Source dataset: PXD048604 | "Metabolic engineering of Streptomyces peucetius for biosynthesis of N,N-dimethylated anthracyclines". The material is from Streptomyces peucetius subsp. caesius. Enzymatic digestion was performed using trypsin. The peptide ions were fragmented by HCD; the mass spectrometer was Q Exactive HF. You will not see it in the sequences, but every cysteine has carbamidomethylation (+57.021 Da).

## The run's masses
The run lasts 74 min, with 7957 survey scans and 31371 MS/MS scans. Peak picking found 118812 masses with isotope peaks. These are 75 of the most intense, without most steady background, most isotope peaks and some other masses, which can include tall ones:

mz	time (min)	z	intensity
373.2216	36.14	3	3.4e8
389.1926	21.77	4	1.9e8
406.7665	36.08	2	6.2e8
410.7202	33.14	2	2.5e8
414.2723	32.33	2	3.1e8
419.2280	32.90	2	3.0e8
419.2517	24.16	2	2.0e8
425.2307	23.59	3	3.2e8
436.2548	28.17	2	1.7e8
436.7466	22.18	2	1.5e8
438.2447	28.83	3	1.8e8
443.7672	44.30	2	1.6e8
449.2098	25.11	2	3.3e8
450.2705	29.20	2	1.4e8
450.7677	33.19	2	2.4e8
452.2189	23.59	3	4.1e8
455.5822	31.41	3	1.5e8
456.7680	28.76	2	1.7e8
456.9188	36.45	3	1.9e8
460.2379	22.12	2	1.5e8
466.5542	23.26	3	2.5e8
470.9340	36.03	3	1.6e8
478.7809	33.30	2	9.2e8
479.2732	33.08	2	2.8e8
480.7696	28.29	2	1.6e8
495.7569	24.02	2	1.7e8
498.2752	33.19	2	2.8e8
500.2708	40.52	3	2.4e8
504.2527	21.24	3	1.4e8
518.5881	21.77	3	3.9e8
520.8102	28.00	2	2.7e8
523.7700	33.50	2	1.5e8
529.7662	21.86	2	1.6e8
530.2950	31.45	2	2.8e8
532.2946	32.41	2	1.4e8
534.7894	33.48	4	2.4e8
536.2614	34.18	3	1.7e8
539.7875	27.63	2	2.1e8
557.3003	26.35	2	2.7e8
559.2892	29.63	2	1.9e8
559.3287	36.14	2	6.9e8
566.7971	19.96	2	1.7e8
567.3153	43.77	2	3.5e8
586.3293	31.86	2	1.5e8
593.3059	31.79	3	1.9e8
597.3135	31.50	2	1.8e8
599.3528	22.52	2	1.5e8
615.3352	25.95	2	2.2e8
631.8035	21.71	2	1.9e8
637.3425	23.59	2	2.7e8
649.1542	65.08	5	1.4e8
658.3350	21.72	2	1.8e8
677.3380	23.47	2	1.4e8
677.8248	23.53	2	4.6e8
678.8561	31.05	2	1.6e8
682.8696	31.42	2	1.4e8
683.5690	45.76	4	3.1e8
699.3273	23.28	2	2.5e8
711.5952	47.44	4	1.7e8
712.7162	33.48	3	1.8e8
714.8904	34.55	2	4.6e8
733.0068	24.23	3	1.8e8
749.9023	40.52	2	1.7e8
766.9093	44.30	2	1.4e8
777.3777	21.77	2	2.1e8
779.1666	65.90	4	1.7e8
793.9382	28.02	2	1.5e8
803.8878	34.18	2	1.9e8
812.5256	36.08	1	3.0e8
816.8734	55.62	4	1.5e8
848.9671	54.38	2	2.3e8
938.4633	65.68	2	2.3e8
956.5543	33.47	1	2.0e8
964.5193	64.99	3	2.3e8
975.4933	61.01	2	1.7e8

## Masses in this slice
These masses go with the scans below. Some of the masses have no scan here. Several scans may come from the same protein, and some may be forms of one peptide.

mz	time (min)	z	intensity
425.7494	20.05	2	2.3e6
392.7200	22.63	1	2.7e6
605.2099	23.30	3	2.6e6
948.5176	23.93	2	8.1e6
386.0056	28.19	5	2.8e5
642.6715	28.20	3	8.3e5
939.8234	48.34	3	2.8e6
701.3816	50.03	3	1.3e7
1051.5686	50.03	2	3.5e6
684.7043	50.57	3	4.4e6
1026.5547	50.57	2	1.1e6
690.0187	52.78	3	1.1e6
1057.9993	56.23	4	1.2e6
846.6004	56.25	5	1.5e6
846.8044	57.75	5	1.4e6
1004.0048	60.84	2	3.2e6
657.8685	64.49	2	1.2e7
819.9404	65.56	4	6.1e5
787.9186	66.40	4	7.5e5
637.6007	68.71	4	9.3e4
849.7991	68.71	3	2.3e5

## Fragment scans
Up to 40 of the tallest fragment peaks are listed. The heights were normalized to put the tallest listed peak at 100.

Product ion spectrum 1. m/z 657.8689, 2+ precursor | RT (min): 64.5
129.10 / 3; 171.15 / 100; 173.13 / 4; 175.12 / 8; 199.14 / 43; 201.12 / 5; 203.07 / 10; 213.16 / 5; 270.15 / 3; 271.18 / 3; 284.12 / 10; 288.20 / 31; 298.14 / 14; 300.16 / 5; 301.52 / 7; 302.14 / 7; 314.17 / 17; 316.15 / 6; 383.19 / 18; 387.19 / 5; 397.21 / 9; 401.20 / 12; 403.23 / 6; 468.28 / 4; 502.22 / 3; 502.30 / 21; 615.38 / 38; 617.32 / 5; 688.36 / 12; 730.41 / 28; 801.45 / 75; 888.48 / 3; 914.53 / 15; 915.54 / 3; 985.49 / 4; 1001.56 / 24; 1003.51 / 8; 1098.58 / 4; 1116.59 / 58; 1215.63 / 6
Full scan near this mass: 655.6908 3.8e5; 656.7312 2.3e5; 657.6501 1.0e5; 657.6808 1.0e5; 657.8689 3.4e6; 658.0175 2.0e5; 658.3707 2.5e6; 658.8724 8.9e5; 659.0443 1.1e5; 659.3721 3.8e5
Matches: {"VVDSIADLVDRI": "99%"}
Source protein: HAD-IIA family hydrolase (OGH68_12920, A0ABY6I5M6)
Identified fragments:
  171.15 a2
  173.13 SI-CO internal
  199.14 b2
  201.12 SI internal
  203.07 DS internal
  213.16 LV internal
  271.18 y2-NH3
  284.12 VDS-H2O internal
  288.20 y2
  298.14 DSI-H2O internal
  300.16 IAD internal
  302.14 VDS internal
  314.17 b3
  316.15 DSI internal
  383.19 b4-H2O
  387.19 DSIA internal
  401.20 b4
  403.23 y3
  502.30 y4
  615.38 y5
  730.41 y6
  801.45 y7
  914.53 y8
  1001.56 y9
  1098.58 y10-H2O
  1116.59 y10

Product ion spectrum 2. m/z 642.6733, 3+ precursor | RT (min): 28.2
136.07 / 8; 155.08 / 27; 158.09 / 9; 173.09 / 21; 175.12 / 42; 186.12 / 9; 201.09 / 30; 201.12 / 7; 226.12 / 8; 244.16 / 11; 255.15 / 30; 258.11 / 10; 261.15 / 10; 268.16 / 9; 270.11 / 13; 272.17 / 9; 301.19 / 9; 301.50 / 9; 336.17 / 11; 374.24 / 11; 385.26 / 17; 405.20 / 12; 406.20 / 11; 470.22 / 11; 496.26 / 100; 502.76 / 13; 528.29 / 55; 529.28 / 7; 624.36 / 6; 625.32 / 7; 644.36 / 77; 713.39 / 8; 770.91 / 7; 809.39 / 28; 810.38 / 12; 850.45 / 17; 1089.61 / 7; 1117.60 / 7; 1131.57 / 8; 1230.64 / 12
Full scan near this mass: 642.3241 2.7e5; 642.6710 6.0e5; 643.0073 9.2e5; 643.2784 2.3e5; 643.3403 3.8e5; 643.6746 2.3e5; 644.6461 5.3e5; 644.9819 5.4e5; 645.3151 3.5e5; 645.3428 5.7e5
Matches: {"AEVSGLRHPGLPTDPSHR": "90%"}
Identified fragments:
  155.08 PG internal
  158.09 y1-NH3
  173.09 a2
  175.12 y1
  201.09 b2
  268.16 PGL internal
  405.20 y7^2
  496.26 y4
  502.76 b10^2
  713.39 b7
  809.39 y7
  850.45 b8
  1089.61 a11
  1117.60 b11

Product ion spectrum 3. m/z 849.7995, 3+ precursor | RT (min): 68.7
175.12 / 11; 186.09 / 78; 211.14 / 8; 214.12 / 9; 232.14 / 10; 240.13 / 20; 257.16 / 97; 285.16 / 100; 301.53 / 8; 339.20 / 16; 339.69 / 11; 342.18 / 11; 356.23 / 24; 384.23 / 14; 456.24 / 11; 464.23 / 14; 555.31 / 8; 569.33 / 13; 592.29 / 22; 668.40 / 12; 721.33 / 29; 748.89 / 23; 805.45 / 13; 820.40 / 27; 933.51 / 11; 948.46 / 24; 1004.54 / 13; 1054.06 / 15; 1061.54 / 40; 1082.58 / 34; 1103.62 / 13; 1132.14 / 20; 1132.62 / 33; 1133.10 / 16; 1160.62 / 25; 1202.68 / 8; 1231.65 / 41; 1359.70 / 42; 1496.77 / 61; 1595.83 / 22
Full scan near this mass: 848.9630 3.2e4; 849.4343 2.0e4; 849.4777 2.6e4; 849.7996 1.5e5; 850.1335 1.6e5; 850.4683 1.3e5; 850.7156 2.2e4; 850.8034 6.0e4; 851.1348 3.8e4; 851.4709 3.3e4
Matches: {"GGAVVGGLDLLVHQAVLQVEQMTGR": "99%"}
Identified fragments:
  175.12 y1
  186.09 b3
  214.12 VGG internal
  232.14 y2
  257.16 a4
  285.16 b4
  356.23 a5
  384.23 b5
  464.23 y4
  592.29 y5
  721.33 y6
  748.89 y13^2
  820.40 y7
  948.46 y8
  1061.54 y9
  1082.58 y20^2
  1160.62 y10
  1231.65 y11
  1359.70 y12
  1496.77 y13
  1595.83 y14

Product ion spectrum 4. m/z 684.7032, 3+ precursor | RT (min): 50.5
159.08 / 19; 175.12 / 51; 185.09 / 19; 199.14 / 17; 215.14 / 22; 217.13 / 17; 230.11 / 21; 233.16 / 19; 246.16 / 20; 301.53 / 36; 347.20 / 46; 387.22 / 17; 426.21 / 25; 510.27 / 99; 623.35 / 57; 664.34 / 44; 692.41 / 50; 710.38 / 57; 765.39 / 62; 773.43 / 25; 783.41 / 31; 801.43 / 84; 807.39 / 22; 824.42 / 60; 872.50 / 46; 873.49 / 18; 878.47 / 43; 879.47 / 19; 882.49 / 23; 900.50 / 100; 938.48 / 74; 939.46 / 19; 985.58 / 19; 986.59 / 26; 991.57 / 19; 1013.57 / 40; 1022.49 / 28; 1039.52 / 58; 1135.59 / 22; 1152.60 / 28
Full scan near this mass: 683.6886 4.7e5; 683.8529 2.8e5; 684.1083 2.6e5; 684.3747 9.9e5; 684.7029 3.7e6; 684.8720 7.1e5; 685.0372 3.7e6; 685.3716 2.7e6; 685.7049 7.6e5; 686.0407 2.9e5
Matches: {"ETGRPFLVLTNNSIYTAR": "99%"}
Source protein: HAD-IIA family hydrolase (OGH68_12920, A0ABY6I5M6)
Identified fragments:
  159.08 TG internal
  175.12 y1
  215.14 LT internal
  246.16 y2
  347.20 y3
  426.21 b4-H2O
  510.27 y4
  623.35 y5
  710.38 y6
  773.43 a7
  783.41 b7-H2O
  801.43 b7
  807.39 y7-NH3
  824.42 y7
  872.50 a8
  882.49 b8-H2O
  900.50 b8
  938.48 y8
  985.58 a9
  1013.57 b9
  1022.49 y9-NH3
  1039.52 y9
  1135.59 y10-NH3
  1152.60 y10

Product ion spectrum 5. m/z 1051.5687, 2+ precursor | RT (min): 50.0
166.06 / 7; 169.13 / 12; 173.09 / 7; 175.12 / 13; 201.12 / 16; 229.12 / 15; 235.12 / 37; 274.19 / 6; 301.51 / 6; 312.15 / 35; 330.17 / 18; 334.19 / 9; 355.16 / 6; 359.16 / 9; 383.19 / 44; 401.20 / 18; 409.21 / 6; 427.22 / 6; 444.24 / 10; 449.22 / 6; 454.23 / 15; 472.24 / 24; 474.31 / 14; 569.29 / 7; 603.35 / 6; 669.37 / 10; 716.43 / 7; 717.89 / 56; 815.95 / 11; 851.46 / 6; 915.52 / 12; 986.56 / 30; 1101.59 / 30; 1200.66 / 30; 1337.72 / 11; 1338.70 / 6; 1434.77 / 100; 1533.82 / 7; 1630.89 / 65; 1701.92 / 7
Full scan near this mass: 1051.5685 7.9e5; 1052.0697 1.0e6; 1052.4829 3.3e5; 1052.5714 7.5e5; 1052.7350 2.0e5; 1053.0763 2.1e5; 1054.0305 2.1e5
Matches: {"DLTAAPVPHVDAAQIEVVTR": "99%"}
Identified fragments:
  173.09 TA internal
  175.12 y1
  201.12 a2
  229.12 b2
  235.12 PH internal
  312.15 b3-H2O
  330.17 b3
  334.19 VPH internal
  383.19 b4-H2O
  401.20 b4
  444.24 a5
  449.22 PHVD internal
  454.23 b5-H2O
  472.24 b5
  474.31 y4
  569.29 b6
  603.35 y5
  669.37 y12^2
  716.43 y6
  717.89 y13^2
  815.95 y15^2
  851.46 y16^2
  915.52 y8
  986.56 y9
  1101.59 y10
  1200.66 y11
  1337.72 y12
  1434.77 y13
  1533.82 y14
  1630.89 y15
  1701.92 y16

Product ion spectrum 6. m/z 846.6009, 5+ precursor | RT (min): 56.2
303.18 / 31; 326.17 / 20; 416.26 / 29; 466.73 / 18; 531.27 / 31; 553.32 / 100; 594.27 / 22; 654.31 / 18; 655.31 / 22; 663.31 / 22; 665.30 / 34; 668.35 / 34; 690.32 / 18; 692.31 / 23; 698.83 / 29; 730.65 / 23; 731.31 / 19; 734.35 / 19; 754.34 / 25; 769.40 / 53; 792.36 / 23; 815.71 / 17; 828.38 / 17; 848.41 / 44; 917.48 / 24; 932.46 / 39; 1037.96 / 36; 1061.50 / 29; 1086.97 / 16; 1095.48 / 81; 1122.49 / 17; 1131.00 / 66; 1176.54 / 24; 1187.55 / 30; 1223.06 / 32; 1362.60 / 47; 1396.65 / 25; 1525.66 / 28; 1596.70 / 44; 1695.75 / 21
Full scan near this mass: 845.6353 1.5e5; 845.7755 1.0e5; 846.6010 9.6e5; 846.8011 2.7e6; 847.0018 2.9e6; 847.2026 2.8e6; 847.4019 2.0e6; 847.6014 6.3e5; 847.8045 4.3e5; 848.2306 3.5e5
Matches: {"GFASDNYAGAHPEVLAALALAN[Deamidated]GGHQVAYGEDEYTDHLQR": "90%"}
Identified fragments:
  303.18 y2
  326.17 PEV internal
  416.26 y3
  466.73 y7^2
  553.32 y4
  654.31 y16^3
  668.35 y5
  692.31 y18^3
  730.65 y19^3
  754.34 y20^3
  769.40 y6
  792.36 b16-NH3^2
  815.71 y22^3
  932.46 y7
  1037.96 y18^2
  1061.50 y8
  1086.97 y19-NH3^2
  1095.48 y19^2
  1122.49 y20-NH3^2
  1131.00 y20^2
  1176.54 y9
  1187.55 y21^2
  1223.06 y22^2
  1362.60 y11
  1525.66 y12
  1596.70 y13
  1695.75 y14

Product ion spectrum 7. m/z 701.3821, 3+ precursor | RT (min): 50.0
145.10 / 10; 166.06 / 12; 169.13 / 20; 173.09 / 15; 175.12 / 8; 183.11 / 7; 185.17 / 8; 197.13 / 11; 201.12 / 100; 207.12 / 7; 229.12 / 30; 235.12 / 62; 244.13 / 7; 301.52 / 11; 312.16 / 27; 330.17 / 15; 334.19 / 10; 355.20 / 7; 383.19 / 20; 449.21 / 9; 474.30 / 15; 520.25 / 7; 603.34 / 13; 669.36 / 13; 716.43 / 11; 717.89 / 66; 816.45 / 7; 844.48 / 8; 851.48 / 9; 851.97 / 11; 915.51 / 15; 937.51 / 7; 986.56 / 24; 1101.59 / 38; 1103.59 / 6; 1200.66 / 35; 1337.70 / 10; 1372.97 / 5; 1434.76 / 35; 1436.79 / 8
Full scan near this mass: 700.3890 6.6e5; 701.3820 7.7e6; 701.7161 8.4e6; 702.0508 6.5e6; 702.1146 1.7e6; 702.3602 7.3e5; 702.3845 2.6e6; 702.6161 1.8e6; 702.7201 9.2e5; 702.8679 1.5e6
Same neutral mass as scan 5, in a different charge state and at about the same time. Recurring here: scan 5's y9, y10, y11, y12, y12^2, y13, y13^2 and y16^2.
Matches: {"DLTAAPVPHVDAAQIEVVTR": "99%"}
Identified fragments:
  145.10 TA-CO internal
  169.13 PV-CO internal
  173.09 TA internal
  175.12 y1
  197.13 PV internal
  201.12 a2
  207.12 PH-CO internal
  229.12 b2
  235.12 PH internal
  244.13 TAA internal
  312.16 b3-H2O
  330.17 b3
  334.19 VPH internal
  383.19 b4-H2O
  449.21 PHVD internal
  474.30 y4
  520.25 PHVDA internal
  603.34 y5
  669.36 y12^2
  716.43 y6
  717.89 y13^2
  844.48 y7
  851.48 y16^2
  915.51 y8
  937.51 y18^2
  986.56 y9
  1101.59 y10
  1200.66 y11
  1337.70 y12
  1434.76 y13

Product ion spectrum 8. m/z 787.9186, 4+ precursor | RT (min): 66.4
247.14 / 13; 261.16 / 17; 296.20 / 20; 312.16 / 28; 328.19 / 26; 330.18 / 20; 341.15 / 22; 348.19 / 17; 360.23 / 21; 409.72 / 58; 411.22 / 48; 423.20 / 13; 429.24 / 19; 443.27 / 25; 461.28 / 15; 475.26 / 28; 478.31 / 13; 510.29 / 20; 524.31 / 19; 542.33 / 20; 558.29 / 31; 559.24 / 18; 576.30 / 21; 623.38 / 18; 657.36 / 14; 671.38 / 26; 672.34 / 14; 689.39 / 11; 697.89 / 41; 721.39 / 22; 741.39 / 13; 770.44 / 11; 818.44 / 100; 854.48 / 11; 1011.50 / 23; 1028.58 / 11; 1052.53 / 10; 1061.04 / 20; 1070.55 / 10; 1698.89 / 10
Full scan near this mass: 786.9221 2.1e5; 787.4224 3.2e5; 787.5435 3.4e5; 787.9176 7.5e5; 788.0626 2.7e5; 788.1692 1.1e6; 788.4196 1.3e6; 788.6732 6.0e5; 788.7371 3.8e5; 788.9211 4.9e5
Matches: {"KPIESWLTDMDGVLIHEGVPIPGADAFIK": "90%"}
Source protein: HAD-IIA family hydrolase (OGH68_12920, A0ABY6I5M6)
Identified fragments:
  341.15 PGAD internal
  409.72 y8^2
  423.20 HEGV internal
  461.28 y4-NH3
  478.31 y4
  576.30 y5-NH3
  657.36 y13^2
  721.39 y7
  741.39 b6
  818.44 y8
  854.48 b7
  1011.50 b18^2
  1028.58 y10
  1052.53 b9-H2O
  1061.04 b19^2
  1070.55 b9
  1698.89 b15

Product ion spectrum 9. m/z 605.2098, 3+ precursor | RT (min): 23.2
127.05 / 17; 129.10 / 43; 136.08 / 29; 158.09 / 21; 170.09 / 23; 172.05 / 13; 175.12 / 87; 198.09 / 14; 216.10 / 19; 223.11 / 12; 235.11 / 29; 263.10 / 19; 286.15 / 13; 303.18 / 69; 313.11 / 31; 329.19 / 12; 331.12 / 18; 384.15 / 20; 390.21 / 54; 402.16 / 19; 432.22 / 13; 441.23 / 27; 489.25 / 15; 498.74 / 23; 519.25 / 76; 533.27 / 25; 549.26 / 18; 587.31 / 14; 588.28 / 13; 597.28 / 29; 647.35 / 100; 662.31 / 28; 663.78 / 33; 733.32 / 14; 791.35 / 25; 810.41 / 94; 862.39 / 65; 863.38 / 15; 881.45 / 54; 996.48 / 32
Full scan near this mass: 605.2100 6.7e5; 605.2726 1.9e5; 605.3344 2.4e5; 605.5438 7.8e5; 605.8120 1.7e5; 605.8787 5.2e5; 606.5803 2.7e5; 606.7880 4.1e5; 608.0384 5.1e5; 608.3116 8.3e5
Matches: no peptide assigned

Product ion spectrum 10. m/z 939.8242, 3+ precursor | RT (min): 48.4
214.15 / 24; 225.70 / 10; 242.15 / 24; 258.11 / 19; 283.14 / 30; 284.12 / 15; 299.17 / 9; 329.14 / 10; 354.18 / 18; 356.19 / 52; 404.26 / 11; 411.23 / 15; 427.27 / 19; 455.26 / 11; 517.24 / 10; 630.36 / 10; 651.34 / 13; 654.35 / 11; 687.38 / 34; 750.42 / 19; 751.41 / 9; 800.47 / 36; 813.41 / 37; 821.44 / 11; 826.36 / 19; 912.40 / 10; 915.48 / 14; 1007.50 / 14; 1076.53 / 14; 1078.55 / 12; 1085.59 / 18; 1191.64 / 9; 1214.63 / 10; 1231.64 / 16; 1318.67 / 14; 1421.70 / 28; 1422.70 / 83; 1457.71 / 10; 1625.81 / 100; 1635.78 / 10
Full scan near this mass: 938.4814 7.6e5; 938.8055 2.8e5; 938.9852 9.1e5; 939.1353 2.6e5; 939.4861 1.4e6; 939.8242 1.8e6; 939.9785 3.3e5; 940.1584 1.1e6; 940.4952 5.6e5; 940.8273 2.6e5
Matches: {"APANPTVVAADAIPADQEGLDIGPETRK at M+1": "98%"}
Identified fragments:
  242.15 VAA internal
  258.11 QE internal
  283.14 PAN internal
  284.12 PAD internal
  329.14 AADA internal
  354.18 b4
  404.26 y3
  630.36 y5
  651.34 b7
  687.38 y6
  750.42 b8
  800.47 y7
  813.41 y15^2
  821.44 b9
  915.48 y8
  1007.50 b11
  1078.55 b12
  1085.59 y10
  1191.64 b13
  1214.63 y11
  1457.71 y13
  1625.81 y15

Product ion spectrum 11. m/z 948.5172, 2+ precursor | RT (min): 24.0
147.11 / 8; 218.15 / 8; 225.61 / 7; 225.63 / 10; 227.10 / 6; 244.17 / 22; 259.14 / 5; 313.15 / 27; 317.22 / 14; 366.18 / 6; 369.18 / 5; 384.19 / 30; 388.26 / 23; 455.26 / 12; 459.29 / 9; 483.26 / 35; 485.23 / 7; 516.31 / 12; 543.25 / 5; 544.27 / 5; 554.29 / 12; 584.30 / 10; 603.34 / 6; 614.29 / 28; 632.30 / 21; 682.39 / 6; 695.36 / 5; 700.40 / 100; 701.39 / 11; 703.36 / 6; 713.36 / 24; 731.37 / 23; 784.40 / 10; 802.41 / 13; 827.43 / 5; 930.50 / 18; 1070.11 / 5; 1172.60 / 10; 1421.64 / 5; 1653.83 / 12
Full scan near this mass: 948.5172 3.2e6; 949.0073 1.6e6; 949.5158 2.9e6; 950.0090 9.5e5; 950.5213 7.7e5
Matches: unidentified

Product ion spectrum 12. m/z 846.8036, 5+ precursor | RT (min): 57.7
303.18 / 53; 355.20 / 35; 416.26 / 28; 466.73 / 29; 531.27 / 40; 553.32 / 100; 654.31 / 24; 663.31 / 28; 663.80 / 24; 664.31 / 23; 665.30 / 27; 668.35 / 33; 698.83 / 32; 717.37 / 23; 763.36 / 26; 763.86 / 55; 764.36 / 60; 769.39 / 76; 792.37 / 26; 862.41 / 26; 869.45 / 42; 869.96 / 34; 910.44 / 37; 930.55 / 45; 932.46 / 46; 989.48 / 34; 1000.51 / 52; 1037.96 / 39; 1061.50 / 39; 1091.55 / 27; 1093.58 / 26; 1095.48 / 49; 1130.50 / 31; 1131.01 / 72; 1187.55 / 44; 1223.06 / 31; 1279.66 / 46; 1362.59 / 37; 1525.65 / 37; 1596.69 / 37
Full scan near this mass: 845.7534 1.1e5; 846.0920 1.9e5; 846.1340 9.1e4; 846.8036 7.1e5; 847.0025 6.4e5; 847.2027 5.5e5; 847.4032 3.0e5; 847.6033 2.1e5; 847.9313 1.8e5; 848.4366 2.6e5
Matches: {"GFASDNYAGAHPEVLAALALAN[Deamidated]GGHQVAYGEDEYTDHLQR at M+1": "90%"}
Identified fragments:
  303.18 y2
  416.26 y3
  466.73 y7^2
  553.32 y4
  668.35 y5
  769.39 y6
  932.46 y7
  1037.96 y18^2
  1061.50 y8
  1095.48 y19^2
  1131.01 y20^2
  1187.55 y21^2
  1223.06 y22^2
  1362.59 y11
  1525.65 y12
  1596.69 y13

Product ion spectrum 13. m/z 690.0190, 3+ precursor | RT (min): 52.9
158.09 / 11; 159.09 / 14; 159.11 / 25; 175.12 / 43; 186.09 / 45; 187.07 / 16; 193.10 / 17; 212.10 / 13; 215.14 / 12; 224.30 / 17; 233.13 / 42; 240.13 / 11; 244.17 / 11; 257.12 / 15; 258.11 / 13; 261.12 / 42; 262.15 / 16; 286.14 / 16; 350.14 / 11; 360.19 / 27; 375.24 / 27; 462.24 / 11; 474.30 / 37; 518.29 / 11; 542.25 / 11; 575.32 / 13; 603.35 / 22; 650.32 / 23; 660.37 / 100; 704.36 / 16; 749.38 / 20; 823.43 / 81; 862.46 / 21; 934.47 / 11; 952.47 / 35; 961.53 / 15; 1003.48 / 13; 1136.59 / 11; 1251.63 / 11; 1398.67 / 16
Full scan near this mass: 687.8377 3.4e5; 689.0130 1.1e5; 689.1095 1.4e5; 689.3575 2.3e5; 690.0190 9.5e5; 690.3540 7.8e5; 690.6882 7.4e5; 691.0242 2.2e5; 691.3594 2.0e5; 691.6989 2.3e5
Matches: {"ANADAVKFDALEYGEVLSR": "99%"}
Identified fragments:
  158.09 a2
  175.12 y1
  186.09 b2
  187.07 AD internal
  257.12 b3
  258.11 ADA internal
  262.15 y2
  286.14 DAV internal
  350.14 EYG internal
  375.24 y3
  462.24 KFDA internal
  474.30 y4
  542.25 b6
  603.35 y5
  660.37 y6
  823.43 y7
  934.47 y8-H2O
  952.47 y8
  1003.48 b10
  1136.59 y10
  1251.63 y11
  1398.67 y12

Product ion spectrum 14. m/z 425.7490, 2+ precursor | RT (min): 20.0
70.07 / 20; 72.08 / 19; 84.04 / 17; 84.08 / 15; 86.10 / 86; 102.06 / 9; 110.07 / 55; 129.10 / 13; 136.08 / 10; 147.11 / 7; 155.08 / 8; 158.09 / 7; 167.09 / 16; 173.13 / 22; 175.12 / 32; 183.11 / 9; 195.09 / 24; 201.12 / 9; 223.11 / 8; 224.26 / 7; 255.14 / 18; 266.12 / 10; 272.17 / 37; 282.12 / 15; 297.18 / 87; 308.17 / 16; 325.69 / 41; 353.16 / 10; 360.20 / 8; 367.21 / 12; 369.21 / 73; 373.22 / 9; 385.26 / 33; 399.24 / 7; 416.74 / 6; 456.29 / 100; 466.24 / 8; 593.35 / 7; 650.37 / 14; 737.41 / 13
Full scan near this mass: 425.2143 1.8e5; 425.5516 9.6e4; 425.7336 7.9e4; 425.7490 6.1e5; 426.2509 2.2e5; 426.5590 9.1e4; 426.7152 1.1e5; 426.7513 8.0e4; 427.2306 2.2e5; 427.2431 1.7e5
Matches: {"LSGHAIPR": "99%"}
Identified fragments:
  70.07 P immonium
  86.10 L/I immonium
  110.07 H immonium
  158.09 y1-NH3
  167.09 GH-CO internal
  173.13 a2
  175.12 y1
  183.11 b2-H2O
  195.09 GH internal
  201.12 b2
  255.14 y2-NH3
  266.12 GHA internal
  272.17 y2
  282.12 SGH internal
  297.18 y5^2
  325.69 y6^2
  353.16 SGHA internal
  360.20 y7-H2O^2
  369.21 y7^2
  385.26 y3
  416.74 precursor-H2O^2
  456.29 y4
  466.24 b5
  593.35 y5
  650.37 y6
  737.41 y7

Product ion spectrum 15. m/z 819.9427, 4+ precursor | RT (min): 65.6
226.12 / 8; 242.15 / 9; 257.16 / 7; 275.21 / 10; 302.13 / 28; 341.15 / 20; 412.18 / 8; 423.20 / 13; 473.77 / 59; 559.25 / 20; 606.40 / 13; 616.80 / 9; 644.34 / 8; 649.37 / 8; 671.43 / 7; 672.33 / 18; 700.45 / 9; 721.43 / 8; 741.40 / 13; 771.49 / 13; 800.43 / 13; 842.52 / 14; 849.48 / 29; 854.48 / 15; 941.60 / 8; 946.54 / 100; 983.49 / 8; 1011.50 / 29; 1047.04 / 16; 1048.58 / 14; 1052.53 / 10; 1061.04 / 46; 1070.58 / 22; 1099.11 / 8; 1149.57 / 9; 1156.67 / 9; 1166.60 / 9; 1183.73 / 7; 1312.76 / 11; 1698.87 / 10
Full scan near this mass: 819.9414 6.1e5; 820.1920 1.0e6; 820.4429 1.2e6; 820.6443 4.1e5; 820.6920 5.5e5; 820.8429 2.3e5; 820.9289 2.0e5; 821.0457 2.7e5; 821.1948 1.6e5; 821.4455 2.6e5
Relative to scan 8, this peptide measures about 128.10 Da heavier. The peaks in common include scan 8's b6, b7, b15, b18^2 and b19^2. Moved by the same mass, divided by the ion's charge: that scan's y4 to 606.40 (y5 here), y7 to 849.48 (y8 here), y8 to 946.54 (y9 here), y8^2 to 473.77 (y9^2 here), y10 to 1156.67 (y11 here).
Matches: {"KPIESWLTDMDGVLIHEGVPIPGADAFIKK": "90%"}
Source protein: HAD-IIA family hydrolase (OGH68_12920, A0ABY6I5M6)
Identified fragments:
  226.12 PGA internal
  275.21 y2
  341.15 PGAD internal
  412.18 PGADA internal
  423.20 HEGV internal
  473.77 y9^2
  559.25 PGADAF internal
  606.40 y5
  721.43 y6
  741.40 b6
  849.48 y8
  854.48 b7
  946.54 y9
  1011.50 b18^2
  1052.53 b9-H2O
  1061.04 b19^2
  1156.67 y11
  1312.76 y13
  1698.87 b15

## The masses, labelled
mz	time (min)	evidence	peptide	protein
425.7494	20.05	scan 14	LSGHAIPR	-
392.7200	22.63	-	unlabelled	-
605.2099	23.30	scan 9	unlabelled	-
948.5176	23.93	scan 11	unlabelled	-
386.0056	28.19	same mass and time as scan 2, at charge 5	AEVSGLRHPGLPTDPSHR	-
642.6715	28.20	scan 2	AEVSGLRHPGLPTDPSHR	-
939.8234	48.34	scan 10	APANPTVVAADAIPADQEGLDIGPETRK at M+1	-
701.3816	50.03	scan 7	DLTAAPVPHVDAAQIEVVTR	-
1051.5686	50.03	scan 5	DLTAAPVPHVDAAQIEVVTR	-
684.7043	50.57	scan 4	ETGRPFLVLTNNSIYTAR	HAD-IIA family hydrolase (A0ABY6I5M6)
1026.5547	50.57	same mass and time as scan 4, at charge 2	ETGRPFLVLTNNSIYTAR	HAD-IIA family hydrolase (A0ABY6I5M6)
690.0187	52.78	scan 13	ANADAVKFDALEYGEVLSR	-
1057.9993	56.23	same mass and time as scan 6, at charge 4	GFASDNYAGAHPEVLAALALAN[Deamidated]GGHQVAYGEDEYTDHLQR	-
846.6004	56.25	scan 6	GFASDNYAGAHPEVLAALALAN[Deamidated]GGHQVAYGEDEYTDHLQR	-
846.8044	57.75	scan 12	GFASDNYAGAHPEVLAALALAN[Deamidated]GGHQVAYGEDEYTDHLQR at M+1	-
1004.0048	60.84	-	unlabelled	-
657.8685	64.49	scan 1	VVDSIADLVDRI	HAD-IIA family hydrolase (A0ABY6I5M6)
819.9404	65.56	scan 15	KPIESWLTDMDGVLIHEGVPIPGADAFIKK	HAD-IIA family hydrolase (A0ABY6I5M6)
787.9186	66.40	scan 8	KPIESWLTDMDGVLIHEGVPIPGADAFIK	HAD-IIA family hydrolase (A0ABY6I5M6)
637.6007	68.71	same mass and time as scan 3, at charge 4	GGAVVGGLDLLVHQAVLQVEQMTGR	-
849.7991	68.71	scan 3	GGAVVGGLDLLVHQAVLQVEQMTGR	-

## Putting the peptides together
- Scans 1, 4, 8 and 15: 4 peptides of HAD-IIA family hydrolase (OGH68_12920, A0ABY6I5M6). These scans cover residues 5-34, 37-54 and 248-259 of its 259 residues.